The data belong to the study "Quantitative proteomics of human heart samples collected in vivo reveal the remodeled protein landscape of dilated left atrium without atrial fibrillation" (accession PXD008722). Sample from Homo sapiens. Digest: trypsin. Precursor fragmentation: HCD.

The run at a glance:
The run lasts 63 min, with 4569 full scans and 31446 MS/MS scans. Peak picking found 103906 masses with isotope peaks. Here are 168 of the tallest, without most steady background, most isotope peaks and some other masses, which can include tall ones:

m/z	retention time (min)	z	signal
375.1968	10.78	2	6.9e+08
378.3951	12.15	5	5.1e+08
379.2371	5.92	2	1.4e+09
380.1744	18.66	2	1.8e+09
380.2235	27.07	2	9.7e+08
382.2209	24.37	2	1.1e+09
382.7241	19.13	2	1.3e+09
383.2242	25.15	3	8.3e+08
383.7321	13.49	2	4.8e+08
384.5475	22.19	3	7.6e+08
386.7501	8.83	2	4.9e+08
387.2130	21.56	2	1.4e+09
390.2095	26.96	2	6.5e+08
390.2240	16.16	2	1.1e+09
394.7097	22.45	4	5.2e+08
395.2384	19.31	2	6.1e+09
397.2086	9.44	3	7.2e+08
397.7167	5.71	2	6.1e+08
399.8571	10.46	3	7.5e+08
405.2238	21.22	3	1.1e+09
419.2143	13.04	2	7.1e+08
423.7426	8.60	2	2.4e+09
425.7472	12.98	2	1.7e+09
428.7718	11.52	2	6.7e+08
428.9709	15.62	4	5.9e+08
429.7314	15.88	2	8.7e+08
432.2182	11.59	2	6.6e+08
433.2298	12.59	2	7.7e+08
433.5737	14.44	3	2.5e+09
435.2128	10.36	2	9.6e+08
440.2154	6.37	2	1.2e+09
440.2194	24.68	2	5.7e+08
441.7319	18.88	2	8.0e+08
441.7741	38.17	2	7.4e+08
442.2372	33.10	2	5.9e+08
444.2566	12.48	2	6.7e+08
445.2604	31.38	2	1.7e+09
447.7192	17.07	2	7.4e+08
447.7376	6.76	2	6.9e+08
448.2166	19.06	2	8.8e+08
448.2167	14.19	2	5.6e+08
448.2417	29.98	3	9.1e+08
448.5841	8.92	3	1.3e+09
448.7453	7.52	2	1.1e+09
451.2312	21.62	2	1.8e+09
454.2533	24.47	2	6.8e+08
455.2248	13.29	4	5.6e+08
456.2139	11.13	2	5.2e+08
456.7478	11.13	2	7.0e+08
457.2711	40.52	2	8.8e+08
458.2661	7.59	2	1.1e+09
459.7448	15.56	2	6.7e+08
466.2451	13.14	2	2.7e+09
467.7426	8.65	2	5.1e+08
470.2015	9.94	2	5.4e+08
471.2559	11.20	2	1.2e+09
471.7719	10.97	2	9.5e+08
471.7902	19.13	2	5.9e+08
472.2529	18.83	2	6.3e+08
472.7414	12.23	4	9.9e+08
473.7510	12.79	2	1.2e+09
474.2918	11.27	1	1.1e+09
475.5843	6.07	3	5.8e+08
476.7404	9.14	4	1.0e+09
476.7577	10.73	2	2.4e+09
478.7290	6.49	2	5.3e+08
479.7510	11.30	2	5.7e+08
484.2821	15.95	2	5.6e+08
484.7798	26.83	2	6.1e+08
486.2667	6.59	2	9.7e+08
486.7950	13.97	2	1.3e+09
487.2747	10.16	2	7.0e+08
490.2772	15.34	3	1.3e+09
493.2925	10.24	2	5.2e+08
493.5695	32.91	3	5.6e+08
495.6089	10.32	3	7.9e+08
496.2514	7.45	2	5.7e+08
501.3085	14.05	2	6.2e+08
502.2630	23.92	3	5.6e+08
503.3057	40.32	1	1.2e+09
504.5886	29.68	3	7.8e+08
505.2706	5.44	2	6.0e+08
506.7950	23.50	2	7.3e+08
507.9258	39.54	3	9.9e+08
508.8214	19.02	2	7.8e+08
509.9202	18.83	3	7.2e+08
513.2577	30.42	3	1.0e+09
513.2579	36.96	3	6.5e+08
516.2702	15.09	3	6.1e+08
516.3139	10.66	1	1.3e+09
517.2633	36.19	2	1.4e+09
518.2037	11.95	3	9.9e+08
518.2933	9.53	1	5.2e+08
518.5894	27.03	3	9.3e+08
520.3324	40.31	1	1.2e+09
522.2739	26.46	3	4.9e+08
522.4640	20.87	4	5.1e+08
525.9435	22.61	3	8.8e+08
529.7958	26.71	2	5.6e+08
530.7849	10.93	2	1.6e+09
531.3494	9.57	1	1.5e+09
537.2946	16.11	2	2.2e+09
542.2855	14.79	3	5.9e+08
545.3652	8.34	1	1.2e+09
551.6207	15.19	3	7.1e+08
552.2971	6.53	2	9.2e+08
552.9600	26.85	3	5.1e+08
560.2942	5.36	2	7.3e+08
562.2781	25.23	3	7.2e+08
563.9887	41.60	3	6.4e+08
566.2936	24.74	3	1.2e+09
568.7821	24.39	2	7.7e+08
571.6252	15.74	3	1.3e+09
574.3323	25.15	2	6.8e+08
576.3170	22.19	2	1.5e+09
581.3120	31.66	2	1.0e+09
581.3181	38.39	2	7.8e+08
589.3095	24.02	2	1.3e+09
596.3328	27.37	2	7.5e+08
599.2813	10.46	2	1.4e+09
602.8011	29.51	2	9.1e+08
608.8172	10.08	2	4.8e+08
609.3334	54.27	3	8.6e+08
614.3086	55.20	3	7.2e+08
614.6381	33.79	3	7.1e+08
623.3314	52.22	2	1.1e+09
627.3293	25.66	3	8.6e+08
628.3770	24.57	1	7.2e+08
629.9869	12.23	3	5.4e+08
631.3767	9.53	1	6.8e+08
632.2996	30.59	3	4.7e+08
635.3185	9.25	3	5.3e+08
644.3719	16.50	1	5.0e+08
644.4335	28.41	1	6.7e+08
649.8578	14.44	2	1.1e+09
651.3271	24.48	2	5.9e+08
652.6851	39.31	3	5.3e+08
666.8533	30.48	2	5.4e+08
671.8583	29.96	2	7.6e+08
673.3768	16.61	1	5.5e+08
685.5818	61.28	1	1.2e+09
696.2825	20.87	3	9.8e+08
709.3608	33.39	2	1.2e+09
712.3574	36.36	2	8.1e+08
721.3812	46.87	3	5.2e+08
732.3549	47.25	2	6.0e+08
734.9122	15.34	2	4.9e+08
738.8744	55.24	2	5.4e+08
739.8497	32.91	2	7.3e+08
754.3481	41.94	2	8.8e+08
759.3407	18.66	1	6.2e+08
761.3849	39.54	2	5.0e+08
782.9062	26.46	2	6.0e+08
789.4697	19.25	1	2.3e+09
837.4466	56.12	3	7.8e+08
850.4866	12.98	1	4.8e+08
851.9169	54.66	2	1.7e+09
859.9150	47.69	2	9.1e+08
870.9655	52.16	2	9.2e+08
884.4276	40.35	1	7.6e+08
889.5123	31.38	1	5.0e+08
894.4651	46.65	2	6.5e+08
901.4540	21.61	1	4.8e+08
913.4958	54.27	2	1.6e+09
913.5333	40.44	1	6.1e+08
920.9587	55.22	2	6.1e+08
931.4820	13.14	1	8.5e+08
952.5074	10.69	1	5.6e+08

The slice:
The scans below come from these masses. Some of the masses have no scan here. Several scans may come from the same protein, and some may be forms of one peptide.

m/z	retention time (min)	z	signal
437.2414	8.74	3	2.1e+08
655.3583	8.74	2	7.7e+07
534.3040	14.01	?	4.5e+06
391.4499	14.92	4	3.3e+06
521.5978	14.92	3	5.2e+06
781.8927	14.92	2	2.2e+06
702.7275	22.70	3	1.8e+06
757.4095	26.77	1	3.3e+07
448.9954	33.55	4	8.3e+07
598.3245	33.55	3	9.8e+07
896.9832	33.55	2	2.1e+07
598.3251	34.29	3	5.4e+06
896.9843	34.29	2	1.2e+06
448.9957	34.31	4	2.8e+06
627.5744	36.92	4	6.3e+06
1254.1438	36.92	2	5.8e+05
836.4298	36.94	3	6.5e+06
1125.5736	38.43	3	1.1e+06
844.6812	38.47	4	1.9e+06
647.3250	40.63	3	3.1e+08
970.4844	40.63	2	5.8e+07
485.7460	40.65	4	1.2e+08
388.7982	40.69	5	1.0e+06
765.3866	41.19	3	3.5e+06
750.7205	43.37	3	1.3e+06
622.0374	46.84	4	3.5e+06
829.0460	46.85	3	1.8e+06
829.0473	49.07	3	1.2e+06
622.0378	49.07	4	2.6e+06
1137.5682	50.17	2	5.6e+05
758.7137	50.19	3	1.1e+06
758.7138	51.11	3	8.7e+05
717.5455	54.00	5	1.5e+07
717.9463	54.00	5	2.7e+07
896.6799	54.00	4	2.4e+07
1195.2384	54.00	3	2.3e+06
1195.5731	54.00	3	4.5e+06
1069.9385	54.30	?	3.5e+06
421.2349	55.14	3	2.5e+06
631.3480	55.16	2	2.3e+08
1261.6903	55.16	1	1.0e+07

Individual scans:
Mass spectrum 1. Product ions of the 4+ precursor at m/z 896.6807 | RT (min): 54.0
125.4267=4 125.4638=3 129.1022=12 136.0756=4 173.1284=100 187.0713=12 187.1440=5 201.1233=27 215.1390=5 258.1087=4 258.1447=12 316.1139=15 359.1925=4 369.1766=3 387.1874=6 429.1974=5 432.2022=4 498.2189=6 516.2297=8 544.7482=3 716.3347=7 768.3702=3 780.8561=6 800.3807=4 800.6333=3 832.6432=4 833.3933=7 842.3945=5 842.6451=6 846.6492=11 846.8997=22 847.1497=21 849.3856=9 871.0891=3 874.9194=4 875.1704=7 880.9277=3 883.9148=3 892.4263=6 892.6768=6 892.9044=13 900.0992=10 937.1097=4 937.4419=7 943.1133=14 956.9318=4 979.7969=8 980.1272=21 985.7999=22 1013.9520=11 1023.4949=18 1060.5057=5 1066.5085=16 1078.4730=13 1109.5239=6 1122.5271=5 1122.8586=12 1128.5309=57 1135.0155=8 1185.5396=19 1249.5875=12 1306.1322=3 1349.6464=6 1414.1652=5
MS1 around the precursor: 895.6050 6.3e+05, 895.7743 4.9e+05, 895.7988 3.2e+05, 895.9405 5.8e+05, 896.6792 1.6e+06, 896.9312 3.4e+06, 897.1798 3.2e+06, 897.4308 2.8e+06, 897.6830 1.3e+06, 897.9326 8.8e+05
Matched peaks:
432.2022 y3
544.7482 y8^2
716.3347 y11^2
780.8561 y12^2
849.3856 y13^2
892.9044 y14^2
956.9318 y15^2
1013.9520 y16^2
1078.4730 y17^2
1135.0155 y18^2
1185.5396 y19^2
1249.5875 y20^2
833.3933 y20^3
1306.1322 y21^2
871.0891 y21^3
1349.6464 y22^2
900.0992 y22^3
1414.1652 y23^2
943.1133 y23^3
985.7999 y24^3
1023.4949 y25^3
1066.5085 y26^3
1109.5239 y27^3
1128.5309 y28^3
846.6492 y28^4
874.9194 y29^4
201.1233 b2
258.1447 b3
387.1874 b4
516.2297 b5
369.1766 b4-H2O
498.2189 b5-H2O
173.1284 a2
359.1925 a4
892.4263 prec-NH3^4
187.0713 GE internal
187.1440 TL-CO internal
215.1390 TL internal
258.1087 QE internal
316.1139 GEE internal
429.1974 LGEE internal
846.8997 y28^4+i
847.1497 y28^4+2i
875.1704 y29^4+i
892.6768 prec-NH3^4+i
Top hit: SLGEEIQESLKTLENQSHETLERENQEC(cam)PR
Assignment confidence: confident

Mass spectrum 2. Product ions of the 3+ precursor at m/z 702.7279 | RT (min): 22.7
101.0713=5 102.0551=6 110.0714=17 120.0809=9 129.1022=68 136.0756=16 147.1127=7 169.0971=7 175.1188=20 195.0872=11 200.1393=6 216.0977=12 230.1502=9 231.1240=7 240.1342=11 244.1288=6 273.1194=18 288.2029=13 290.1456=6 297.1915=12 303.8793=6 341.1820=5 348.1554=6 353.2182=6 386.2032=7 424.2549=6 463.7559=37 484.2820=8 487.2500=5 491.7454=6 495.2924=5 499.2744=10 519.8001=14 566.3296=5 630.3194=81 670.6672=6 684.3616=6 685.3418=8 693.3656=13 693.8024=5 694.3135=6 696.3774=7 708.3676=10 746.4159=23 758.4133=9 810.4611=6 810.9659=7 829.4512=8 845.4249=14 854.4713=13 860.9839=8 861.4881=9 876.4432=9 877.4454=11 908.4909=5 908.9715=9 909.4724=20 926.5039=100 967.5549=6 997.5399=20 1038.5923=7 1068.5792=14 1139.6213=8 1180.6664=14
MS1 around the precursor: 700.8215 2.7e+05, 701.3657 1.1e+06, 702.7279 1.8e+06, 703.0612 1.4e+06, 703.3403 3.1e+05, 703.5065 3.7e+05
Matched peaks:
147.1127 y1
630.3194 y8
758.4133 y9
829.4512 y10
926.5039 y11
463.7559 y11^2
997.5399 y12
499.2744 y12^2
1068.5792 y13
1139.6213 y14
746.4159 y18^2
810.4611 y19^2
860.9839 y20^2
216.0977 b2
273.1194 b3
386.2032 b4
487.2500 b5
854.4713 b9
967.5549 b10
484.2820 b10^2
1038.5923 b11
519.8001 b11^2
1180.6664 b13
129.1022 y1-H2O
909.4724 y11-NH3
169.0971 PA internal
200.1393 AK internal
230.1502 TK internal
240.1342 PAA internal
297.1915 KPA internal
353.2182 PAAL internal
424.2549 PAALA internal
495.2924 PAALAA internal
810.9659 y19^2+i
861.4881 y20^2+i
Top hit: TNGLTKPAALAAAPAKPGGAGGSK
Assignment confidence: confident

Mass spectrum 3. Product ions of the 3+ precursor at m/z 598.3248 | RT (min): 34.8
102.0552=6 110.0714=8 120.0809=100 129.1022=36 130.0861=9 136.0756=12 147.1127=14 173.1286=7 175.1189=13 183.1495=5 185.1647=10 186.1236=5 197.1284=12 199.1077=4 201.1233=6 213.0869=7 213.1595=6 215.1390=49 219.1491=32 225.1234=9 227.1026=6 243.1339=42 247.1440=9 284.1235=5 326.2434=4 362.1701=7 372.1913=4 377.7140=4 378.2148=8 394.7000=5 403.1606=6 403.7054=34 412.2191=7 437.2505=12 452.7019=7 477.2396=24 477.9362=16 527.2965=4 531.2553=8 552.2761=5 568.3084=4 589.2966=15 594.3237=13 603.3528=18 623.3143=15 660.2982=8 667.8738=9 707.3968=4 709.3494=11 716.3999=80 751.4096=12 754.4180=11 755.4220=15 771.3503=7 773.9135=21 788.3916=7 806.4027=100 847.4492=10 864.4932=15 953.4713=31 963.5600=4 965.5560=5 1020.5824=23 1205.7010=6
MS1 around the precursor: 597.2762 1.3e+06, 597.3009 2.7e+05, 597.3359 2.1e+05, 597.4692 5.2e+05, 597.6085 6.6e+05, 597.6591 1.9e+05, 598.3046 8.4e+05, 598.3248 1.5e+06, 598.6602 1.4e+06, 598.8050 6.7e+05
Matched peaks:
175.1189 y1
437.2505 y3
552.2761 y4
623.3143 y5
751.4096 y6
864.4932 y7
963.5600 y8
1020.5824 y9
1205.7010 y11
603.3528 y11^2
667.8738 y12^2
716.3999 y13^2
477.9362 y13^3
773.9135 y14^2
847.4492 y15^2
247.1440 b2
362.1701 b3
707.3968 y13-H2O^2
219.1491 a2
185.1647 VL-CO internal
186.1236 GK internal
199.1077 PE-CO internal
213.0869 DP internal
213.1595 VL internal
227.1026 PE internal
284.1235 PEG internal
412.2191 PEGK internal
568.3084 PEGKGV internal
102.0552 immonium E
120.0809 immonium F
136.0756 immonium Y
Top hit: VFDPEGKGVLKADYVR
Assignment confidence: confident

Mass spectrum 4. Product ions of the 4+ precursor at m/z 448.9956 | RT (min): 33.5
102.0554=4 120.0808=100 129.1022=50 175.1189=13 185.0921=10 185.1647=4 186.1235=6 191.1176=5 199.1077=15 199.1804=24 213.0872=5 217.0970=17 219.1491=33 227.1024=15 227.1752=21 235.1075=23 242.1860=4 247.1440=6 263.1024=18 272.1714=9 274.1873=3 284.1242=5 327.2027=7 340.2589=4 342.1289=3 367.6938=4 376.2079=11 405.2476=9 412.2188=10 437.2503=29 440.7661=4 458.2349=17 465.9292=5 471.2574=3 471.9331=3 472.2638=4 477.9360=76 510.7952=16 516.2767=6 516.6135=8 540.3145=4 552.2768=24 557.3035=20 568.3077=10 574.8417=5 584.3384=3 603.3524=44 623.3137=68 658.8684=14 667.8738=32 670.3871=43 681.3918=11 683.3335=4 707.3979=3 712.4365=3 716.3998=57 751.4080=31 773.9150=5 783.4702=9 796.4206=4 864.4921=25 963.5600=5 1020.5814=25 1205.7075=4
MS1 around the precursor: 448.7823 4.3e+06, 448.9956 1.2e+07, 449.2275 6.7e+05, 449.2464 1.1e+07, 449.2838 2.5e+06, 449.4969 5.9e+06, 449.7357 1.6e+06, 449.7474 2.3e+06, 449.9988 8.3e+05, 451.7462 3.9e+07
The same neutral mass as scan 3, in a different charge state. Shared peaks include scan 3's y8, y9, y11, y11^2, y12^2, y13^2, y13^3 and y14^2.
Matched peaks:
175.1189 y1
274.1873 y2
437.2503 y3
552.2768 y4
623.3137 y5
751.4080 y6
376.2079 y6^2
864.4921 y7
963.5600 y8
1020.5814 y9
510.7952 y9^2
574.8417 y10^2
1205.7075 y11
603.3524 y11^2
667.8738 y12^2
716.3998 y13^2
477.9360 y13^3
773.9150 y14^2
516.2767 y14^3
247.1440 b2
367.6938 y6-NH3^2
658.8684 y12-H2O^2
707.3979 y13-H2O^2
219.1491 a2
185.0921 DP-CO internal
186.1235 GK internal
199.1077 PE-CO internal
213.0872 DP internal
227.1024 PE internal
235.1075 FD-CO internal
242.1860 LK internal
263.1024 FD internal
284.1242 PEG internal
342.1289 DPE internal
412.2188 PEGK internal
568.3077 PEGKGV internal
102.0554 immonium E
120.0808 immonium F
516.6135 y14^3+i
Top hit: VFDPEGKGVLKADYVR
Assignment confidence: confident
Apparently also in the isolation window: ILLVGEPR [z=2] - b2 227.1752, y2 272.1714, b3 340.2589, y4 458.2349, y5 557.3035, y6 670.3871, y7 783.4702

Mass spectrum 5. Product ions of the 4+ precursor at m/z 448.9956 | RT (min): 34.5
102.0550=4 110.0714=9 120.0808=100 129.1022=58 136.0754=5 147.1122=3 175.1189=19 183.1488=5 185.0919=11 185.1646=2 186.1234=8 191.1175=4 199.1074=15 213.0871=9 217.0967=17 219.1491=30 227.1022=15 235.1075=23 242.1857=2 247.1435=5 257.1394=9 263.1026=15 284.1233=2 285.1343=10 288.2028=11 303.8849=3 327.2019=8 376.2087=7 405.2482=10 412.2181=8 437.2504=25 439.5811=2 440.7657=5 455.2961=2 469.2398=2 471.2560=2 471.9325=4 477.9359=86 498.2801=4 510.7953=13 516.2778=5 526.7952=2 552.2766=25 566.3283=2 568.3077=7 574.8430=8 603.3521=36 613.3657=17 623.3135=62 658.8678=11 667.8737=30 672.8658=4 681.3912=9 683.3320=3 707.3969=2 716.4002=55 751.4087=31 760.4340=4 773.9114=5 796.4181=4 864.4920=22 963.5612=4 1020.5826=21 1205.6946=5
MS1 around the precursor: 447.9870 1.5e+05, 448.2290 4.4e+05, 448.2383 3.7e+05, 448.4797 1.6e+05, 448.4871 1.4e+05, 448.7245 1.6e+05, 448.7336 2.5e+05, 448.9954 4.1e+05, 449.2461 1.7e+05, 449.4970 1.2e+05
Same precursor as scan 4. Shared peaks include scan 4's y10^2, y11, y11^2, y12^2, y13^2, y13^3, y14^2 and y14^3.
Matched peaks:
175.1189 y1
437.2504 y3
552.2766 y4
623.3135 y5
751.4087 y6
376.2087 y6^2
864.4920 y7
963.5612 y8
1020.5826 y9
510.7953 y9^2
574.8430 y10^2
1205.6946 y11
603.3521 y11^2
667.8737 y12^2
716.4002 y13^2
477.9359 y13^3
773.9114 y14^2
516.2778 y14^3
247.1435 b2
566.3283 y10-NH3^2
658.8678 y12-H2O^2
707.3969 y13-H2O^2
219.1491 a2
185.0919 DP-CO internal
186.1234 GK internal
199.1074 PE-CO internal
213.0871 DP internal
227.1022 PE internal
235.1075 FD-CO internal
242.1857 LK internal
263.1026 FD internal
284.1233 PEG internal
412.2181 PEGK internal
469.2398 PEGKG internal
568.3077 PEGKGV internal
102.0550 immonium E
120.0808 immonium F
136.0754 immonium Y
Top hit: VFDPEGKGVLKADYVR
Assignment confidence: confident

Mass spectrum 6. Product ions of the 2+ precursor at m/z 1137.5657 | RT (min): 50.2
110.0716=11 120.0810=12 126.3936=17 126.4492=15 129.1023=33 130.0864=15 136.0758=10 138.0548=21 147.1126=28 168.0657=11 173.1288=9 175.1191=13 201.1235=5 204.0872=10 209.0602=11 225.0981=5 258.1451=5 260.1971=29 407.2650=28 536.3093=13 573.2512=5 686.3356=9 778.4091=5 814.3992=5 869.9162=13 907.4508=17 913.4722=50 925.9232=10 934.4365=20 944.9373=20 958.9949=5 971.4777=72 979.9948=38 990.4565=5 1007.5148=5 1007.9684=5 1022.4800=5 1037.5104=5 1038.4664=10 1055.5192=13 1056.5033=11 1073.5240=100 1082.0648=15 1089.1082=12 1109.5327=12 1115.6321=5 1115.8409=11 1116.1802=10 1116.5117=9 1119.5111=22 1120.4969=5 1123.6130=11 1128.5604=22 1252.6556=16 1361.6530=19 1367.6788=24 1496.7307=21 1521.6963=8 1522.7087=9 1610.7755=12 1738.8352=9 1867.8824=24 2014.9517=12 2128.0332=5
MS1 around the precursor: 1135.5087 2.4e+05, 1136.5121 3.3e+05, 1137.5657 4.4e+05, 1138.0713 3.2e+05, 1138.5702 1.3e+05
Matched peaks:
147.1126 y1
260.1971 y2
407.2650 y3
536.3093 y4
778.4091 y6
907.4508 y7
1022.4800 y8
1361.6530 y11
979.9948 y16^2
1037.5104 y17^2
201.1235 b2
573.2512 b5
686.3356 b6
913.4722 b8
1123.6130 b10
1252.6556 b11
1367.6788 b12
1496.7307 b13
1610.7755 b14
1738.8352 b15
869.9162 b15^2
1867.8824 b16
934.4365 b16^2
2014.9517 b17
1007.9684 b17^2
2128.0332 b18
129.1023 y1-H2O
130.0864 y1-NH3
971.4777 y16-NH3^2
925.9232 b16-NH3^2
1055.5192 b18-H2O^2
173.1288 a2
1128.5604 prec-H2O^2
120.0810 immonium F
Top hit: SLDQEIARPLEN(deam)ENQEFLK
Assignment confidence: confident

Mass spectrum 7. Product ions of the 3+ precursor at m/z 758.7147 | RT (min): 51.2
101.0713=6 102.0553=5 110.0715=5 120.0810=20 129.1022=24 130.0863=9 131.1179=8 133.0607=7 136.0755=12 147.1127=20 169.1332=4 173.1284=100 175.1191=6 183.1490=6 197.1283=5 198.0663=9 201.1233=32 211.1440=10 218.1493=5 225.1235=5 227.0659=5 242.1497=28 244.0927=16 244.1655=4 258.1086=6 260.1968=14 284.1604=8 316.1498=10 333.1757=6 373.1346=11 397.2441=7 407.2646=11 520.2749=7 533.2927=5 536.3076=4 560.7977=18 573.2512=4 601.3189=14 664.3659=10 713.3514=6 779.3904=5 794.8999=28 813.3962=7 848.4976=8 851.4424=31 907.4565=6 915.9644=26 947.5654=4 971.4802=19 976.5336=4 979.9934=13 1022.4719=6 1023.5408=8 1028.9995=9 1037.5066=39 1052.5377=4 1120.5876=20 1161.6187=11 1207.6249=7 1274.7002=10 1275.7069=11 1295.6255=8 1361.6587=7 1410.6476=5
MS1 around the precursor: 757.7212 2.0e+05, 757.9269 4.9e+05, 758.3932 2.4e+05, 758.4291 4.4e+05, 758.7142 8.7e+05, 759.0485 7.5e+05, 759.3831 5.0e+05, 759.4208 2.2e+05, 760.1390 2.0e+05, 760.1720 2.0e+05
Same neutral mass as scan 6, at another charge. A modification may sit on another residue here, which would move the fragments between the two sites. Shared peaks include scan 6's y1, y2, y3, y4, y8, y11, y16^2 and y17^2.
Matched peaks:
147.1127 y1
260.1968 y2
407.2646 y3
536.3076 y4
664.3659 y5
779.3904 y6
1022.4719 y8
1361.6587 y11
794.8999 y13^2
851.4424 y14^2
915.9644 y15^2
979.9934 y16^2
1037.5066 y17^2
201.1233 b2
316.1498 b3
573.2512 b5
129.1022 y1-H2O
130.0863 y1-NH3
907.4565 y15-NH3^2
971.4802 y16-NH3^2
1028.9995 y17-NH3^2
173.1284 a2
183.1490 PL-CO internal
211.1440 PL internal
244.0927 DQ internal
258.1086 QE internal
373.1346 DQE internal
101.0713 immonium Q
102.0553 immonium E
120.0810 immonium F
Top hit: SLDQEIARPLENEN(deam)QEFLK
Assignment confidence: likely
Could also be: SLDQEIARPLEN(deam)ENQEFLK [unlikely]

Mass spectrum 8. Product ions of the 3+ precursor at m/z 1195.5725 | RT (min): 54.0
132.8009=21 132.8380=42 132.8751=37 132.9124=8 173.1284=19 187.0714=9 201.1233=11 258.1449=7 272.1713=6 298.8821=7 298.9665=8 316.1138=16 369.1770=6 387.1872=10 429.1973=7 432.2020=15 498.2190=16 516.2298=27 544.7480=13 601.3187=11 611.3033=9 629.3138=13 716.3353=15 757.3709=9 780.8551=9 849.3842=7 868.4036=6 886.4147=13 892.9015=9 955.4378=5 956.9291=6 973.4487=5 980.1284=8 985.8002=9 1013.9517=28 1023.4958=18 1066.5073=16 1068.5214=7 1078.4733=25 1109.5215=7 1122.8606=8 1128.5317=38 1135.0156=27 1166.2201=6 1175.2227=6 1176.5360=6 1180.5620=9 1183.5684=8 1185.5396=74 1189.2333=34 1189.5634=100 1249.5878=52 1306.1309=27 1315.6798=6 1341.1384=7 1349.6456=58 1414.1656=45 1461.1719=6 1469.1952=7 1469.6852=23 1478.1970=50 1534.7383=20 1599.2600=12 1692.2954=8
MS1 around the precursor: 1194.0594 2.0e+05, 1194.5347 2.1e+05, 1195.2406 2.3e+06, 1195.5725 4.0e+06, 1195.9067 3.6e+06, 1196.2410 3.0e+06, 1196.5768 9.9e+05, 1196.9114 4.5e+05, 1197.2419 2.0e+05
Matched peaks:
272.1713 y2
432.2020 y3
544.7480 y8^2
716.3353 y11^2
780.8551 y12^2
849.3842 y13^2
892.9015 y14^2
956.9291 y15^2
1013.9517 y16^2
1078.4733 y17^2
1135.0156 y18^2
1185.5396 y19^2
1249.5878 y20^2
1306.1309 y21^2
1349.6456 y22^2
1414.1656 y23^2
1478.1970 y24^2
1534.7383 y25^2
1599.2600 y26^2
1109.5215 y27^3
1692.2954 y28^2
1128.5317 y28^3
1166.2201 y29^3
201.1233 b2
258.1449 b3
387.1872 b4
516.2298 b5
629.3138 b6
757.3709 b7
886.4147 b8
973.4487 b9
1315.6798 b12
1176.5360 y19-H2O^2
1341.1384 y22-NH3^2
1469.1952 y24-H2O^2
1469.6852 y24-NH3^2
369.1770 b4-H2O
498.2190 b5-H2O
611.3033 b6-H2O
868.4036 b8-H2O
955.4378 b9-H2O
1068.5214 b10-H2O
173.1284 a2
601.3187 a6
1189.2333 prec-H2O^3
1189.5634 prec-NH3^3
187.0714 GE internal
316.1138 GEE internal
429.1973 LGEE internal
Top hit: SLGEEIQESLKTLENQSHETLERENQEC(cam)PR at M+1
Assignment confidence: confident

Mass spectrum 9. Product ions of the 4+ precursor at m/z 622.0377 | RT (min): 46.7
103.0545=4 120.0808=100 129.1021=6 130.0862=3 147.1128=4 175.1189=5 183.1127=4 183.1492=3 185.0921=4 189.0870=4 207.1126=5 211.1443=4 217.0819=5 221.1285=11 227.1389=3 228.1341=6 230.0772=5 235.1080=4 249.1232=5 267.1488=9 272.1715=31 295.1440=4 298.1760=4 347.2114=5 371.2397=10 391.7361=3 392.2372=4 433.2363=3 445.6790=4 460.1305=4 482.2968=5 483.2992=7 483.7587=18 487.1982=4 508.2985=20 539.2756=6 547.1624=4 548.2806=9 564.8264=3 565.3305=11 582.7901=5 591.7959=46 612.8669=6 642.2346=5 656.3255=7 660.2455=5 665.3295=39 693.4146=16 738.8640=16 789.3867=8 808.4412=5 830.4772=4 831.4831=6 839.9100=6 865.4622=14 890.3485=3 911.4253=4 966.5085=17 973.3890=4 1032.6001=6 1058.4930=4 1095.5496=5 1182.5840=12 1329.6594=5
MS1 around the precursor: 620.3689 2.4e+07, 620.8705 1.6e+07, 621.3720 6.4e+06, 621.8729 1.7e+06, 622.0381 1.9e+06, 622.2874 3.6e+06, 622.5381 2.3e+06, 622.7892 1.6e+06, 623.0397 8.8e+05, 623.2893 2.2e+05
Matched peaks:
175.1189 y1
272.1715 y2
371.2397 y3
508.2985 y4
693.4146 y6
347.2114 y6^2
808.4412 y7
865.4622 y8
433.2363 y8^2
966.5085 y9
483.7587 y9^2
1095.5496 y10
548.2806 y10^2
1182.5840 y11
591.7959 y11^2
1329.6594 y12
665.3295 y12^2
738.8640 y13^2
789.3867 y14^2
839.9100 y15^2
228.1341 b2
660.2455 b6
539.2756 y10-H2O^2
582.7901 y11-H2O^2
656.3255 y12-H2O^2
642.2346 b6-H2O
890.3485 b8-H2O
189.0870 SE-CO internal
207.1126 SF-CO internal
217.0819 SE internal
221.1285 FT-CO internal
230.0772 ND internal
235.1080 SF internal
249.1232 FT internal
267.1488 FF-CO internal
295.1440 FF internal
460.1305 NDDD internal
120.0808 immonium F
Top hit: INDDDSFTTFFSETGN(deam)GKHVPR
Assignment confidence: confident

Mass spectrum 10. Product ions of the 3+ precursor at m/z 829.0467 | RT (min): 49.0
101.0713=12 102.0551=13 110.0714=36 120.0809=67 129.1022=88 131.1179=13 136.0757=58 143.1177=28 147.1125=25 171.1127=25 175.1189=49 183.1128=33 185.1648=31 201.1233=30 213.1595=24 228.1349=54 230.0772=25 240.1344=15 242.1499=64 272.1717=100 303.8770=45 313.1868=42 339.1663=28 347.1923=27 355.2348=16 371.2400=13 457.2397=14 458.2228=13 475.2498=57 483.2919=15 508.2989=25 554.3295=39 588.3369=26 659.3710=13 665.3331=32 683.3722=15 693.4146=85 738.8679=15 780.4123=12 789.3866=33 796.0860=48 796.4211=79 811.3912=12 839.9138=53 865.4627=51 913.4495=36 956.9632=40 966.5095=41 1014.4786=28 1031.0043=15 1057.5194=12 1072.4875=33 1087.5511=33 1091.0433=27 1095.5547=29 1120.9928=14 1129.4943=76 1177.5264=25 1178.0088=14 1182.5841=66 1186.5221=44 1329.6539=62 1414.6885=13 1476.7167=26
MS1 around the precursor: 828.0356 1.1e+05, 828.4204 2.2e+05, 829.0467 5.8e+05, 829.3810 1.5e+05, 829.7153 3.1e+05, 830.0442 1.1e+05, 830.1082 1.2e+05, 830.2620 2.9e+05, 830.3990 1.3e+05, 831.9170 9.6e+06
Same neutral mass as scan 9, in a different charge state, but 2 min later. Shared peaks include scan 9's y9, y10, y11, y12, y12^2, y13^2, y14^2 and y15^2.
Matched peaks:
175.1189 y1
272.1717 y2
371.2400 y3
508.2989 y4
693.4146 y6
865.4627 y8
966.5095 y9
1095.5547 y10
1182.5841 y11
1329.6539 y12
665.3331 y12^2
1476.7167 y13
738.8679 y13^2
789.3866 y14^2
839.9138 y15^2
913.4495 y16^2
956.9632 y17^2
1014.4786 y18^2
1129.4943 y20^2
1186.5221 y21^2
228.1349 b2
475.2498 y9-NH3^2
1120.9928 y20-NH3^2
1177.5264 y21-H2O^2
1178.0088 y21-NH3^2
230.0772 ND internal
102.0551 immonium E
110.0714 immonium H
120.0809 immonium F
Top hit: INDDDSFTTFFSETGN(deam)GKHVPR
Assignment confidence: confident

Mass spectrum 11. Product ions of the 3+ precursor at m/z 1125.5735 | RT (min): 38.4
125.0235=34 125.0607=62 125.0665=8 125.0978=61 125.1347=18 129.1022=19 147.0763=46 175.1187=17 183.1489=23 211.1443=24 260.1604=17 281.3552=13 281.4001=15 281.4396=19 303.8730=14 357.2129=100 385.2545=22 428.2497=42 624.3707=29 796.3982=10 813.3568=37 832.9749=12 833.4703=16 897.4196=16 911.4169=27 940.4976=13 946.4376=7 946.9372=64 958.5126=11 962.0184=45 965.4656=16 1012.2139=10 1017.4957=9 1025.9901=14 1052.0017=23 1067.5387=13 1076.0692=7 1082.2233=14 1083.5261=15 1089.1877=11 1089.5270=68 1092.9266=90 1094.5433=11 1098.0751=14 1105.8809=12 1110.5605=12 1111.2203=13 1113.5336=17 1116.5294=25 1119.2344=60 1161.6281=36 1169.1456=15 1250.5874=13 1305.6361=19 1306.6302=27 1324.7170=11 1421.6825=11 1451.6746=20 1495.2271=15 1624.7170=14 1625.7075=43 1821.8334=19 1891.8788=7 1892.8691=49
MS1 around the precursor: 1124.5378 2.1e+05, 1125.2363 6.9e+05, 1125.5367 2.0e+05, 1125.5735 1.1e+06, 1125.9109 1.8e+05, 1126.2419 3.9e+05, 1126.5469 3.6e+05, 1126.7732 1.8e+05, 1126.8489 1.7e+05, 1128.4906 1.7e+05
Matched peaks:
175.1187 y1
385.2545 y3
1324.7170 y11
832.9749 y14^2
962.0184 y16^2
1082.2233 y28^3
1451.6746 b13
1495.2271 b26^2
1119.2344 prec-H2O^3
833.4703 y14^2+i
Top hit: ENQEPLRSPEVGDEEALRPLTKENQEPLR at M+1
Assignment confidence: possible

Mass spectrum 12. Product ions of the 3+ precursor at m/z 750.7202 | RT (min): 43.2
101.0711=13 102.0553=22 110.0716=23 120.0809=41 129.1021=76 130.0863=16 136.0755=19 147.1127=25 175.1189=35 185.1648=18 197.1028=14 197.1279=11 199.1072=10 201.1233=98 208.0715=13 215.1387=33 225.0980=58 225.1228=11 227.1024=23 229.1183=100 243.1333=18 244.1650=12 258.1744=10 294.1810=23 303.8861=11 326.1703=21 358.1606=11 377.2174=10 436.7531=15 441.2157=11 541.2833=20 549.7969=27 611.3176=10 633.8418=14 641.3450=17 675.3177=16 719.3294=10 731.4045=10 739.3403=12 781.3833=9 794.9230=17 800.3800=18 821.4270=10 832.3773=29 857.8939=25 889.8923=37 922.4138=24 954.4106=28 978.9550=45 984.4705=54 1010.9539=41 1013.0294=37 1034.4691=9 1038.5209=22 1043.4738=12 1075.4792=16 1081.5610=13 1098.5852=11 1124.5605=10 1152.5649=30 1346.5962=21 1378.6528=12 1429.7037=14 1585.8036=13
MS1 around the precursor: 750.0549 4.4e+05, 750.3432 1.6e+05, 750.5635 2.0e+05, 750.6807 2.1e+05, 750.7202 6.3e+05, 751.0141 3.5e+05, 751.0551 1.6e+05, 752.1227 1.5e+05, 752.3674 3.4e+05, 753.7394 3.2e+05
Matched peaks:
175.1189 y1
258.1744 y4^2
436.7531 y7^2
1098.5852 y9
549.7969 y9^2
633.8418 y11^2
794.9230 y15^2
719.3294 b7
984.4705 b10
1152.5649 b12
1378.6528 b14
1038.5209 b20^2
1081.5610 y9-NH3
541.2833 y9-NH3^2
1124.5605 a12
102.0553 immonium E
Top hit: C(pyrocam)PAPPRGPPAPAPEVEELARR
Assignment confidence: unlikely

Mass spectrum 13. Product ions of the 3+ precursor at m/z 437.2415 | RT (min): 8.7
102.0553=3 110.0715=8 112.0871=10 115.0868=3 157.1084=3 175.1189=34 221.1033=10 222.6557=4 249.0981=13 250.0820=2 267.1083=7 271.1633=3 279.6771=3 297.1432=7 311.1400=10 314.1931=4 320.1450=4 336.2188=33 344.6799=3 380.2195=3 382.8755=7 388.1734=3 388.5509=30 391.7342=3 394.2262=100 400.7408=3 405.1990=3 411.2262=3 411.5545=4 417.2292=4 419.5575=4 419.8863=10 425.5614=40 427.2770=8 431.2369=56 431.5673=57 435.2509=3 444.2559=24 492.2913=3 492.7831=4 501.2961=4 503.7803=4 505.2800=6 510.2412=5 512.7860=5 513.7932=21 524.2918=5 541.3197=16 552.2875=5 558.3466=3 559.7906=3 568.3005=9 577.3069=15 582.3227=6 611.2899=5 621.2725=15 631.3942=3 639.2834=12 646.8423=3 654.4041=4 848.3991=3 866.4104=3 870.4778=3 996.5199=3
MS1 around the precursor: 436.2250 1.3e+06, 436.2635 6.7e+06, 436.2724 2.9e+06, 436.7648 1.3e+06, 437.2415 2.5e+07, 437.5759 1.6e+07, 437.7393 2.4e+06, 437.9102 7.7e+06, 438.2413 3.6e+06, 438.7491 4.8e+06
Matched peaks:
175.1189 y1
222.6557 y3^2
558.3466 y4
279.6771 y4^2
336.2188 y5^2
400.7408 y6^2
444.2559 y7^2
394.2262 y9^3
267.1083 b2
510.2412 b4
639.2834 b5
320.1450 b5^2
866.4104 b7
568.3005 b9^2
157.1084 y1-H2O
314.1931 y2-NH3
427.2770 y3-NH3
541.3197 y4-NH3
271.1633 y4-NH3^2
654.4041 y5-NH3
391.7342 y6-H2O^2
870.4778 y7-NH3
435.2509 y7-H2O^2
513.7932 y8-NH3^2
582.3227 y9-NH3^2
249.0981 b2-H2O
405.1990 b3-H2O
621.2725 b5-H2O
311.1400 b5-H2O^2
848.3991 b7-H2O
559.7906 b9-NH3^2
102.0553 a1
611.2899 a5
431.2369 prec-H2O^3
431.5673 prec-NH3^3
110.0715 immonium H
112.0871 immonium R-NH3
Top hit: EHRSELNLRR
Assignment confidence: confident

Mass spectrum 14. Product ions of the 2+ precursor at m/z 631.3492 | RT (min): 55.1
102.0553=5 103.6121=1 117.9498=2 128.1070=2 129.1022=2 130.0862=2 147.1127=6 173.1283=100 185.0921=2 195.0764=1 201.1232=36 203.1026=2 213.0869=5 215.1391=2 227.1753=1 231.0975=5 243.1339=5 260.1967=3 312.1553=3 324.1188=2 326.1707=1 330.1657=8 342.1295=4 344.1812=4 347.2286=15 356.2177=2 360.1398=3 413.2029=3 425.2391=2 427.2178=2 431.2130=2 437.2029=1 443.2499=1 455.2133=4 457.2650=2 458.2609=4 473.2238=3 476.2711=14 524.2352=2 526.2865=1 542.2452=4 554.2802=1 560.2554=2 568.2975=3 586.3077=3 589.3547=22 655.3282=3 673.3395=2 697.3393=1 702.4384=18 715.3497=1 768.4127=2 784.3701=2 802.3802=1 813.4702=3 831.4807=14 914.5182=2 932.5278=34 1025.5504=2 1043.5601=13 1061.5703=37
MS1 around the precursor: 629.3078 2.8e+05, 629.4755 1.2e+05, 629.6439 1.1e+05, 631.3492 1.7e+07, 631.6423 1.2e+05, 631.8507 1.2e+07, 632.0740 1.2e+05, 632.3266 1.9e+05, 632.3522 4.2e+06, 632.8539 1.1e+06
Matched peaks:
147.1127 y1
260.1967 y2
347.2286 y3
476.2711 y4
589.3547 y5
702.4384 y6
831.4807 y7
932.5278 y8
1061.5703 y9
201.1232 b2
330.1657 b3
431.2130 b4
560.2554 b5
673.3395 b6
129.1022 y1-H2O
130.0862 y1-NH3
458.2609 y4-H2O
813.4702 y7-H2O
914.5182 y8-H2O
1043.5601 y9-H2O
312.1553 b3-H2O
413.2029 b4-H2O
542.2452 b5-H2O
655.3282 b6-H2O
768.4127 b7-H2O
173.1283 a2
203.1026 ET-CO internal
213.0869 ET-H2O internal
215.1391 LE-CO internal
227.1753 IL internal
231.0975 ET internal
243.1339 LE internal
326.1707 LET-H2O internal
342.1295 ETE-H2O internal
344.1812 LET internal
356.2177 EIL internal
360.1398 ETE internal
443.2499 ILES internal
457.2650 TEIL internal
473.2238 LETE internal
102.0553 immonium E
Top hit: SLETEILESLK
Assignment confidence: confident

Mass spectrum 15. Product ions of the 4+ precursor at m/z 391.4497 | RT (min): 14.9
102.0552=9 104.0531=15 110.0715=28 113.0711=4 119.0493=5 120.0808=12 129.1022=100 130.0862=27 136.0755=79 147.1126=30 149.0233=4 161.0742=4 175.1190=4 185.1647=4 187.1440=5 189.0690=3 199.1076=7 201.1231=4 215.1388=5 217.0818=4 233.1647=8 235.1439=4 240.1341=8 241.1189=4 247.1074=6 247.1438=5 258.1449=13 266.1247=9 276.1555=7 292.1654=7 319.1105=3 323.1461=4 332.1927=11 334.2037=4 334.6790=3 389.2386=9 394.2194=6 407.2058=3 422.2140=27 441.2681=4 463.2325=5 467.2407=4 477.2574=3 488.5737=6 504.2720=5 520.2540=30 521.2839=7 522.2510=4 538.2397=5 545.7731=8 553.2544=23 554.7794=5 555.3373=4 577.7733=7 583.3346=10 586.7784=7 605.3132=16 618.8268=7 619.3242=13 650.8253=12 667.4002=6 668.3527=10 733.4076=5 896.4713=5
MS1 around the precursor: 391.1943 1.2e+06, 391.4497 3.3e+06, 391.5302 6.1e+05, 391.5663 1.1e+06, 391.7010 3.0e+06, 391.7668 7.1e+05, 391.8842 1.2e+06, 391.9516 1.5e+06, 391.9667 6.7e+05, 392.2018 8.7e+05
Matched peaks:
147.1126 y1
276.1555 y2
389.2386 y3
605.3132 y5
733.4076 y6
896.4713 y7
586.7784 y9^2
650.8253 y10^2
488.5737 y11^3
129.1022 y1-H2O
130.0862 y1-NH3
258.1449 y2-H2O
554.7794 y9-CH4SO^2
577.7733 y9-H2O^2
618.8268 y10-CH4SO^2
235.1439 a2
102.0552 immonium E
104.0531 immonium M
136.0755 immonium Y
Top hit: VYKEM(ox)YKTDLEK
Assignment confidence: confident

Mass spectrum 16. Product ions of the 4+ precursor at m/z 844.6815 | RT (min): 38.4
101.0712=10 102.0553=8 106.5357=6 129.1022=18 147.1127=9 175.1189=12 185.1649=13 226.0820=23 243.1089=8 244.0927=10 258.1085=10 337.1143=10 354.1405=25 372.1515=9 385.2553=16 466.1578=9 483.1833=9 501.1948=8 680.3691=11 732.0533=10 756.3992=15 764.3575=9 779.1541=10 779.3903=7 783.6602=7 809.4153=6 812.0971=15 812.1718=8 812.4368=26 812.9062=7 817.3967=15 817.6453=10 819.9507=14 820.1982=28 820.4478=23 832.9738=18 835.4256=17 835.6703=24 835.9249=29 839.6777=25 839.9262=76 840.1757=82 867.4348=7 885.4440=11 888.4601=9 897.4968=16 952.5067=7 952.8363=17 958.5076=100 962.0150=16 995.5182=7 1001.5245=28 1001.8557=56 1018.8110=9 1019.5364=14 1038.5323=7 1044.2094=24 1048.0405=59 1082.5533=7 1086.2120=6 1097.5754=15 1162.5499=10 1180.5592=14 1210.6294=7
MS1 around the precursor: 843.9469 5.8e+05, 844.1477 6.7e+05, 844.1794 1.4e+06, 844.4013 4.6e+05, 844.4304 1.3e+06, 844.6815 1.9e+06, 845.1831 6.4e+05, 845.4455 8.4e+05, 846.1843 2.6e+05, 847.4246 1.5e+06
Matched peaks:
175.1189 y1
385.2553 y3
756.3992 y6
885.4440 y7
832.9738 y14^2
897.4968 y15^2
962.0150 y16^2
1019.5364 y17^2
1048.0405 y18^2
1097.5754 y19^2
732.0533 y19^3
1210.6294 y21^2
888.4601 y23^3
958.5076 y25^3
1001.5245 y26^3
1044.2094 y27^3
244.0927 b2
372.1515 b3
501.1948 b4
867.4348 b7
1180.5592 b10
995.5182 y8-H2O
226.0820 b2-H2O
354.1405 b3-H2O
483.1833 b4-H2O
1162.5499 b10-H2O
102.0553 a1
839.6777 prec-H2O^4
839.9262 prec-NH3^4
243.1089 NQ internal
258.1085 QE internal
680.3691 PLRSPE internal
101.0712 immonium Q
840.1757 prec-NH3^4+i
1001.8557 y26^3+i
Top hit: ENQEPLRSPEVGDEEALRPLTKENQEPLR at M+2
Assignment confidence: confident

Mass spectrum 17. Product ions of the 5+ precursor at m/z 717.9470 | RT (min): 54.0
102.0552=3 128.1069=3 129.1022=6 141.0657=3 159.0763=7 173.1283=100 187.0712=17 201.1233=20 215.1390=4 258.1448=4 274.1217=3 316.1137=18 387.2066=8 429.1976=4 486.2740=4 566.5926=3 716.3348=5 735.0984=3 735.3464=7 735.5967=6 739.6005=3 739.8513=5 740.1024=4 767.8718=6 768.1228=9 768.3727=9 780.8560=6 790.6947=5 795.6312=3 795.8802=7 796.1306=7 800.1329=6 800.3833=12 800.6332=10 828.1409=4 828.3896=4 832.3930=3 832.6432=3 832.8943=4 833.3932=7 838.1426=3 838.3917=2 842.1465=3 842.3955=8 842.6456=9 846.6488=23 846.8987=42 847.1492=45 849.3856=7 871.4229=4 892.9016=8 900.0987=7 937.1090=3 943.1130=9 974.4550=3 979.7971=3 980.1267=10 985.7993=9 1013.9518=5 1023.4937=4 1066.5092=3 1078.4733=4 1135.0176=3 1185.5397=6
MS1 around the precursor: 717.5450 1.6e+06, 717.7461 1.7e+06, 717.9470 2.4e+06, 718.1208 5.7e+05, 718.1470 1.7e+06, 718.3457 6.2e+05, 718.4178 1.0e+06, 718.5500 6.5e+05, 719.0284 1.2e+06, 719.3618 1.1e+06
Matched peaks:
716.3348 y11^2
780.8560 y12^2
849.3856 y13^2
566.5926 y13^3
892.9016 y14^2
1013.9518 y16^2
1078.4733 y17^2
1135.0176 y18^2
1185.5397 y19^2
790.6947 y19^3
833.3932 y20^3
900.0987 y22^3
943.1130 y23^3
985.7993 y24^3
1023.4937 y25^3
1066.5092 y26^3
201.1233 b2
258.1448 b3
173.1283 a2
316.1137 GEE internal
429.1976 LGEE internal
102.0552 immonium E
Top hit: SLGEEIQESLKTLENQSHETLERENQEC(cam)PR at M+2
Assignment confidence: confident

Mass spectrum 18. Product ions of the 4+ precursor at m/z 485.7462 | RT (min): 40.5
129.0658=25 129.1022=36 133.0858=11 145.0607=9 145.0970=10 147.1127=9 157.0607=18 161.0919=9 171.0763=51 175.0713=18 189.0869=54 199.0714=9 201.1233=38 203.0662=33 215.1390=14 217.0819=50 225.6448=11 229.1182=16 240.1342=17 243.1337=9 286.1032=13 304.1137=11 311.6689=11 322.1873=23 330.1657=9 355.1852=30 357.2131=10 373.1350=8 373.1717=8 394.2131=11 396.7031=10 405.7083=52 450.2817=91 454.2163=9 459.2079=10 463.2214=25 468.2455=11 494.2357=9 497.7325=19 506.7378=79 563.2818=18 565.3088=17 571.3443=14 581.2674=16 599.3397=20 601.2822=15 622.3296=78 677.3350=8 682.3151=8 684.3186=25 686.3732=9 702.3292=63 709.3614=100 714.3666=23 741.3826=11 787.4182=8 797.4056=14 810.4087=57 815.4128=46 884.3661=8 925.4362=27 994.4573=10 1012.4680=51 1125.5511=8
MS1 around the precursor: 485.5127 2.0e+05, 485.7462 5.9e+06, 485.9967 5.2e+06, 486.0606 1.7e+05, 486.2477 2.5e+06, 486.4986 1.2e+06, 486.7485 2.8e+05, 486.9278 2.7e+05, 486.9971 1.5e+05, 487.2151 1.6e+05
Matched peaks:
147.1127 y1
450.2817 y3
225.6448 y3^2
565.3088 y4
622.3296 y5
311.6689 y5^2
709.3614 y6
355.1852 y6^2
810.4087 y7
405.7083 y7^2
925.4362 y8
463.2214 y8^2
1012.4680 y9
506.7378 y9^2
1125.5511 y10
563.2818 y10^2
677.3350 y12^2
741.3826 y13^2
217.0819 b2
330.1657 b3
459.2079 b4
702.3292 b6
815.4128 b7
129.1022 y1-H2O
396.7031 y7-H2O^2
454.2163 y8-H2O^2
994.4573 y9-H2O
497.7325 y9-H2O^2
199.0714 b2-H2O
684.3186 b6-H2O
797.4056 b7-H2O
189.0869 a2
787.4182 a7
145.0607 SG internal
175.0713 SD-CO internal
201.1233 IS internal
203.0662 SD internal
215.1390 LE-CO internal
229.1182 DL internal
243.1337 LE internal
286.1032 SDT-H2O internal
304.1137 SDT internal
357.2131 KDI internal
373.1717 EKD internal
Top hit: TDLEKDIISDTSGDFRK
Assignment confidence: confident

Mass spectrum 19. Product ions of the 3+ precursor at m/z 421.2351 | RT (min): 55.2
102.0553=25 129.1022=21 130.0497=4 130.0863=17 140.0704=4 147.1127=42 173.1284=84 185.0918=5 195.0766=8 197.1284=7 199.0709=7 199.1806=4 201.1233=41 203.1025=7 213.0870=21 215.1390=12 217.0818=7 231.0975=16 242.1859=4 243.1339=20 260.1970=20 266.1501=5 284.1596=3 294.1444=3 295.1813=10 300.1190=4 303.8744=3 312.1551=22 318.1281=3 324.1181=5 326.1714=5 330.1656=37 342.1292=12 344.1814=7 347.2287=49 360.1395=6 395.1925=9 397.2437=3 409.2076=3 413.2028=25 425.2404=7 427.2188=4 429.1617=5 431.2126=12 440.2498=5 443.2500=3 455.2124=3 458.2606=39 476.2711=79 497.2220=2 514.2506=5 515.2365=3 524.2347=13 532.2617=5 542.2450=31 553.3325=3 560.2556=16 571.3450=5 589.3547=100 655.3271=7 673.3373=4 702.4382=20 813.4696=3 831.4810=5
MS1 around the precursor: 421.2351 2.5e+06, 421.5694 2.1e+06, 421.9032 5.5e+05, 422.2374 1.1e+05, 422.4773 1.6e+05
Same neutral mass as scan 14, at another charge and at about the same time. Shared peaks include scan 14's b6, y1, y2, y3, y4, y5, y6 and y7.
Matched peaks:
147.1127 y1
260.1970 y2
347.2287 y3
476.2711 y4
589.3547 y5
295.1813 y5^2
702.4382 y6
831.4810 y7
201.1233 b2
330.1656 b3
431.2126 b4
560.2556 b5
673.3373 b6
129.1022 y1-H2O
130.0863 y1-NH3
242.1859 y2-H2O
458.2606 y4-H2O
571.3450 y5-H2O
813.4696 y7-H2O
312.1551 b3-H2O
413.2028 b4-H2O
542.2450 b5-H2O
655.3271 b6-H2O
173.1284 a2
532.2617 a5
199.0709 ES-H2O internal
203.1025 ET-CO internal
213.0870 ET-H2O internal
215.1390 LE-CO internal
217.0818 ES internal
231.0975 ET internal
243.1339 LE internal
326.1714 LET-H2O internal
342.1292 ETE-H2O internal
344.1814 LET internal
360.1395 ETE internal
443.2500 ILES internal
102.0553 immonium E
Top hit: SLETEILESLK
Assignment confidence: confident

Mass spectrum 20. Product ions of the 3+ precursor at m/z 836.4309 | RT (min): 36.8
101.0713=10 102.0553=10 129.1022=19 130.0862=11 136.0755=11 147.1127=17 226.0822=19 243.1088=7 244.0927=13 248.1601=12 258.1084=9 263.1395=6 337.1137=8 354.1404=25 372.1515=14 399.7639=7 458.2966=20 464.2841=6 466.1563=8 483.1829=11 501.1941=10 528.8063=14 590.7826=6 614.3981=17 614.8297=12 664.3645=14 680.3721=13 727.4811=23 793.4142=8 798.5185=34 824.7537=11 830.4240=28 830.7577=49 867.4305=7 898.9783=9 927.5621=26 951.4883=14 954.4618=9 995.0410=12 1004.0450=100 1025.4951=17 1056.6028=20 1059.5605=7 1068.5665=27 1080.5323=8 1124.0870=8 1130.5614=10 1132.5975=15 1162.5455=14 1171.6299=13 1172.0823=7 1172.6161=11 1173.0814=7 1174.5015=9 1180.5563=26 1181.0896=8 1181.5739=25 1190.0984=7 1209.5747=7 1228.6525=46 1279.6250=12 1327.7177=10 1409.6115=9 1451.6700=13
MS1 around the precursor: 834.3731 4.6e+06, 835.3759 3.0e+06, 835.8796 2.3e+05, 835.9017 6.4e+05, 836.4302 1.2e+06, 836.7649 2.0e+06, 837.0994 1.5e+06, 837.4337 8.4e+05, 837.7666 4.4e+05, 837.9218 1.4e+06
Matched peaks:
147.1127 y1
248.1601 y2
458.2966 y4
614.3981 y5
727.4811 y6
798.5185 y7
399.7639 y7^2
927.5621 y8
464.2841 y8^2
1056.6028 y9
528.8063 y9^2
1171.6299 y10
1228.6525 y11
614.8297 y11^2
1327.7177 y12
664.3645 y12^2
898.9783 y16^2
1004.0450 y18^2
1068.5665 y19^2
1132.5975 y20^2
793.4142 y21^3
244.0927 b2
372.1515 b3
501.1941 b4
867.4305 b7
954.4618 b8
1180.5563 b10
590.7826 b10^2
1279.6250 b11
1451.6700 b13
1025.4951 b18^2
1130.5614 b20^2
1181.0896 b21^2
129.1022 y1-H2O
130.0862 y1-NH3
995.0410 y18-H2O^2
1059.5605 y19-H2O^2
1124.0870 y20-NH3^2
226.0822 b2-H2O
354.1404 b3-H2O
483.1829 b4-H2O
1162.5455 b10-H2O
1172.0823 b21-H2O^2
102.0553 a1
830.4240 prec-H2O^3
830.7577 prec-NH3^3
243.1088 NQ internal
258.1084 QE internal
680.3721 PLRSPE internal
101.0713 immonium Q
Top hit: ENQEPLRSPEVGDEEALRPLTK
Assignment confidence: confident

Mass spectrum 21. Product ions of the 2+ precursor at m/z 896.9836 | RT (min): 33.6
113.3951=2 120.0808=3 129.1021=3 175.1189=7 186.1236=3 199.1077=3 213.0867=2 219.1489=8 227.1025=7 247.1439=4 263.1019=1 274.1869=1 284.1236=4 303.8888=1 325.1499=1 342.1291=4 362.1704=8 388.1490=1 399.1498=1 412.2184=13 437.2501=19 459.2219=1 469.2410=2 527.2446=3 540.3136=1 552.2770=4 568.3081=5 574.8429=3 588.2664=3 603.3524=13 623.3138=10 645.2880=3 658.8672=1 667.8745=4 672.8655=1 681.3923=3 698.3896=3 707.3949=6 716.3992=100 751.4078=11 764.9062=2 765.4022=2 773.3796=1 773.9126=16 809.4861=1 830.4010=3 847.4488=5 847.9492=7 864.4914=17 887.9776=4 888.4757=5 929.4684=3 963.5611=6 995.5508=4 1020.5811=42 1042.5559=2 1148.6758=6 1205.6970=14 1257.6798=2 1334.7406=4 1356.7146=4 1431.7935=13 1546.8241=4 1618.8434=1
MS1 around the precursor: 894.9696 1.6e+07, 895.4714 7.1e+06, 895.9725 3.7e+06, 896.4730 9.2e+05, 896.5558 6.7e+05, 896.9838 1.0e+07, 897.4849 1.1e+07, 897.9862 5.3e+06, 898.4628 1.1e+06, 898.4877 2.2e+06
Same neutral mass as scan 3, at another charge. Shared peaks include that scan's y8, y9, y11, y11^2, y12^2, y13^2, y14^2 and y15^2.
Matched peaks:
175.1189 y1
274.1869 y2
437.2501 y3
552.2770 y4
623.3138 y5
751.4078 y6
864.4914 y7
963.5611 y8
1020.5811 y9
1148.6758 y10
574.8429 y10^2
1205.6970 y11
603.3524 y11^2
1334.7406 y12
667.8745 y12^2
1431.7935 y13
716.3992 y13^2
1546.8241 y14
773.9126 y14^2
847.4488 y15^2
247.1439 b2
362.1704 b3
459.2219 b4
588.2664 b5
645.2880 b6
773.3796 b7
830.4010 b8
929.4684 b9
1042.5559 b10
1356.7146 b13
1618.8434 b15
658.8672 y12-H2O^2
707.3949 y13-H2O^2
764.9062 y14-H2O^2
765.4022 y14-NH3^2
219.1489 a2
887.9776 prec-H2O^2
888.4757 prec-NH3^2
186.1236 GK internal
199.1077 PE-CO internal
213.0867 DP internal
227.1025 PE internal
263.1019 FD internal
284.1236 PEG internal
342.1291 DPE internal
399.1498 DPEG internal
412.2184 PEGK internal
469.2410 PEGKG internal
568.3081 PEGKGV internal
120.0808 immonium F
847.9492 y15^2+i
Top hit: VFDPEGKGVLKADYVR
Assignment confidence: confident

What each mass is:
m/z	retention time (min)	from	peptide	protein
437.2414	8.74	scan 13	EHRSELNLRR	GPI
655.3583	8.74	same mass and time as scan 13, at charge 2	EHRSELNLRR	GPI
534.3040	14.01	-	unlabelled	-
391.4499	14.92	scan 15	VYKEM(ox)YKTDLEK	ANXA2 (or a close relative)
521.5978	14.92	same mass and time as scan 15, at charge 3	VYKEM(ox)YKTDLEK	ANXA2 (or a close relative)
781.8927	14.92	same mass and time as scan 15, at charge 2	VYKEM(ox)YKTDLEK	ANXA2 (or a close relative)
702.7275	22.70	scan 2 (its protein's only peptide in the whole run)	TNGLTKPAALAAAPAKPGGAGGSK	CUL4A (rests on one peptide)
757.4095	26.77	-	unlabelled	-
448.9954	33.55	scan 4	VFDPEGKGVLKADYVR	MYL2
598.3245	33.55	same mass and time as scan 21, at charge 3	VFDPEGKGVLKADYVR	MYL2
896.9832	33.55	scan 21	VFDPEGKGVLKADYVR	MYL2
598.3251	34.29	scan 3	VFDPEGKGVLKADYVR	MYL2
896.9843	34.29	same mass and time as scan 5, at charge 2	VFDPEGKGVLKADYVR	MYL2
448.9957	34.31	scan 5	VFDPEGKGVLKADYVR	MYL2
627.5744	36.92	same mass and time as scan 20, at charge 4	ENQEPLRSPEVGDEEALRPLTK	NES
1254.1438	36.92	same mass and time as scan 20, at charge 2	ENQEPLRSPEVGDEEALRPLTK	NES
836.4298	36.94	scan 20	ENQEPLRSPEVGDEEALRPLTK	NES
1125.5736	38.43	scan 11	ENQEPLRSPEVGDEEALRPLTKENQEPLR at M+1 (uncertain)	NES, if the peptide is right
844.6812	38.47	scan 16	ENQEPLRSPEVGDEEALRPLTKENQEPLR at M+2	NES
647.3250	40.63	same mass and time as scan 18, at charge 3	TDLEKDIISDTSGDFRK	ANXA2 (or a close relative)
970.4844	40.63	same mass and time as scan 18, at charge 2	TDLEKDIISDTSGDFRK	ANXA2 (or a close relative)
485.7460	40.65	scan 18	TDLEKDIISDTSGDFRK	ANXA2 (or a close relative)
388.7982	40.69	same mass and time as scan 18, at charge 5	TDLEKDIISDTSGDFRK	ANXA2 (or a close relative)
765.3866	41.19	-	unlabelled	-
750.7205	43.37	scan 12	C(pyrocam)PAPPRGPPAPAPEVEELARR (only a guess)	NES, if the peptide is right
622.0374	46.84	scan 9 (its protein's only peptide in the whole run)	INDDDSFTTFFSETGN(deam)GKHVPR	TUBA8 (rests on one peptide)
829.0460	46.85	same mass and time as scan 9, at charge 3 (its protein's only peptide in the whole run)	INDDDSFTTFFSETGN(deam)GKHVPR	TUBA8 (rests on one peptide)
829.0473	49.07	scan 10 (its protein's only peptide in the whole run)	INDDDSFTTFFSETGN(deam)GKHVPR	TUBA8 (rests on one peptide)
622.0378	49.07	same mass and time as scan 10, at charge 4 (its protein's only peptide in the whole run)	INDDDSFTTFFSETGN(deam)GKHVPR	TUBA8 (rests on one peptide)
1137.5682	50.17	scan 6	SLDQEIARPLEN(deam)ENQEFLK	NES
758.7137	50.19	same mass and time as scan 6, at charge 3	SLDQEIARPLEN(deam)ENQEFLK	NES
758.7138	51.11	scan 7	SLDQEIARPLENEN(deam)QEFLK (site uncertain)	NES
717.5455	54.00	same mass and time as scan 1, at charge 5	SLGEEIQESLKTLENQSHETLERENQEC(cam)PR	NES
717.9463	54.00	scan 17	SLGEEIQESLKTLENQSHETLERENQEC(cam)PR at M+2	NES
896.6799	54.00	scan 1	SLGEEIQESLKTLENQSHETLERENQEC(cam)PR	NES
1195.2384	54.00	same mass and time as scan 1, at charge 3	SLGEEIQESLKTLENQSHETLERENQEC(cam)PR	NES
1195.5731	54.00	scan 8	SLGEEIQESLKTLENQSHETLERENQEC(cam)PR at M+1	NES
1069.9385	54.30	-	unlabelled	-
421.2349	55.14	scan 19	SLETEILESLK	NES
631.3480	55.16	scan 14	SLETEILESLK	NES
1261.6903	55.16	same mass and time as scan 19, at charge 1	SLETEILESLK	NES

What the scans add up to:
- Scans 1, 6, 7, 8, 14, 16, 17, 19 and 20: 5 peptides of Nestin (NES, P48681). These scans cover residues 548-577, 673-701, 790-808 and 820-830 of its 1621 residues. Scans 11 and 12 may belong here too.
- Scans 15 and 18: 2 peptides of Annexin A2 (ANXA2, P07355). These scans cover residues 146-169 of its 339 residues. Each could also come from a close relative.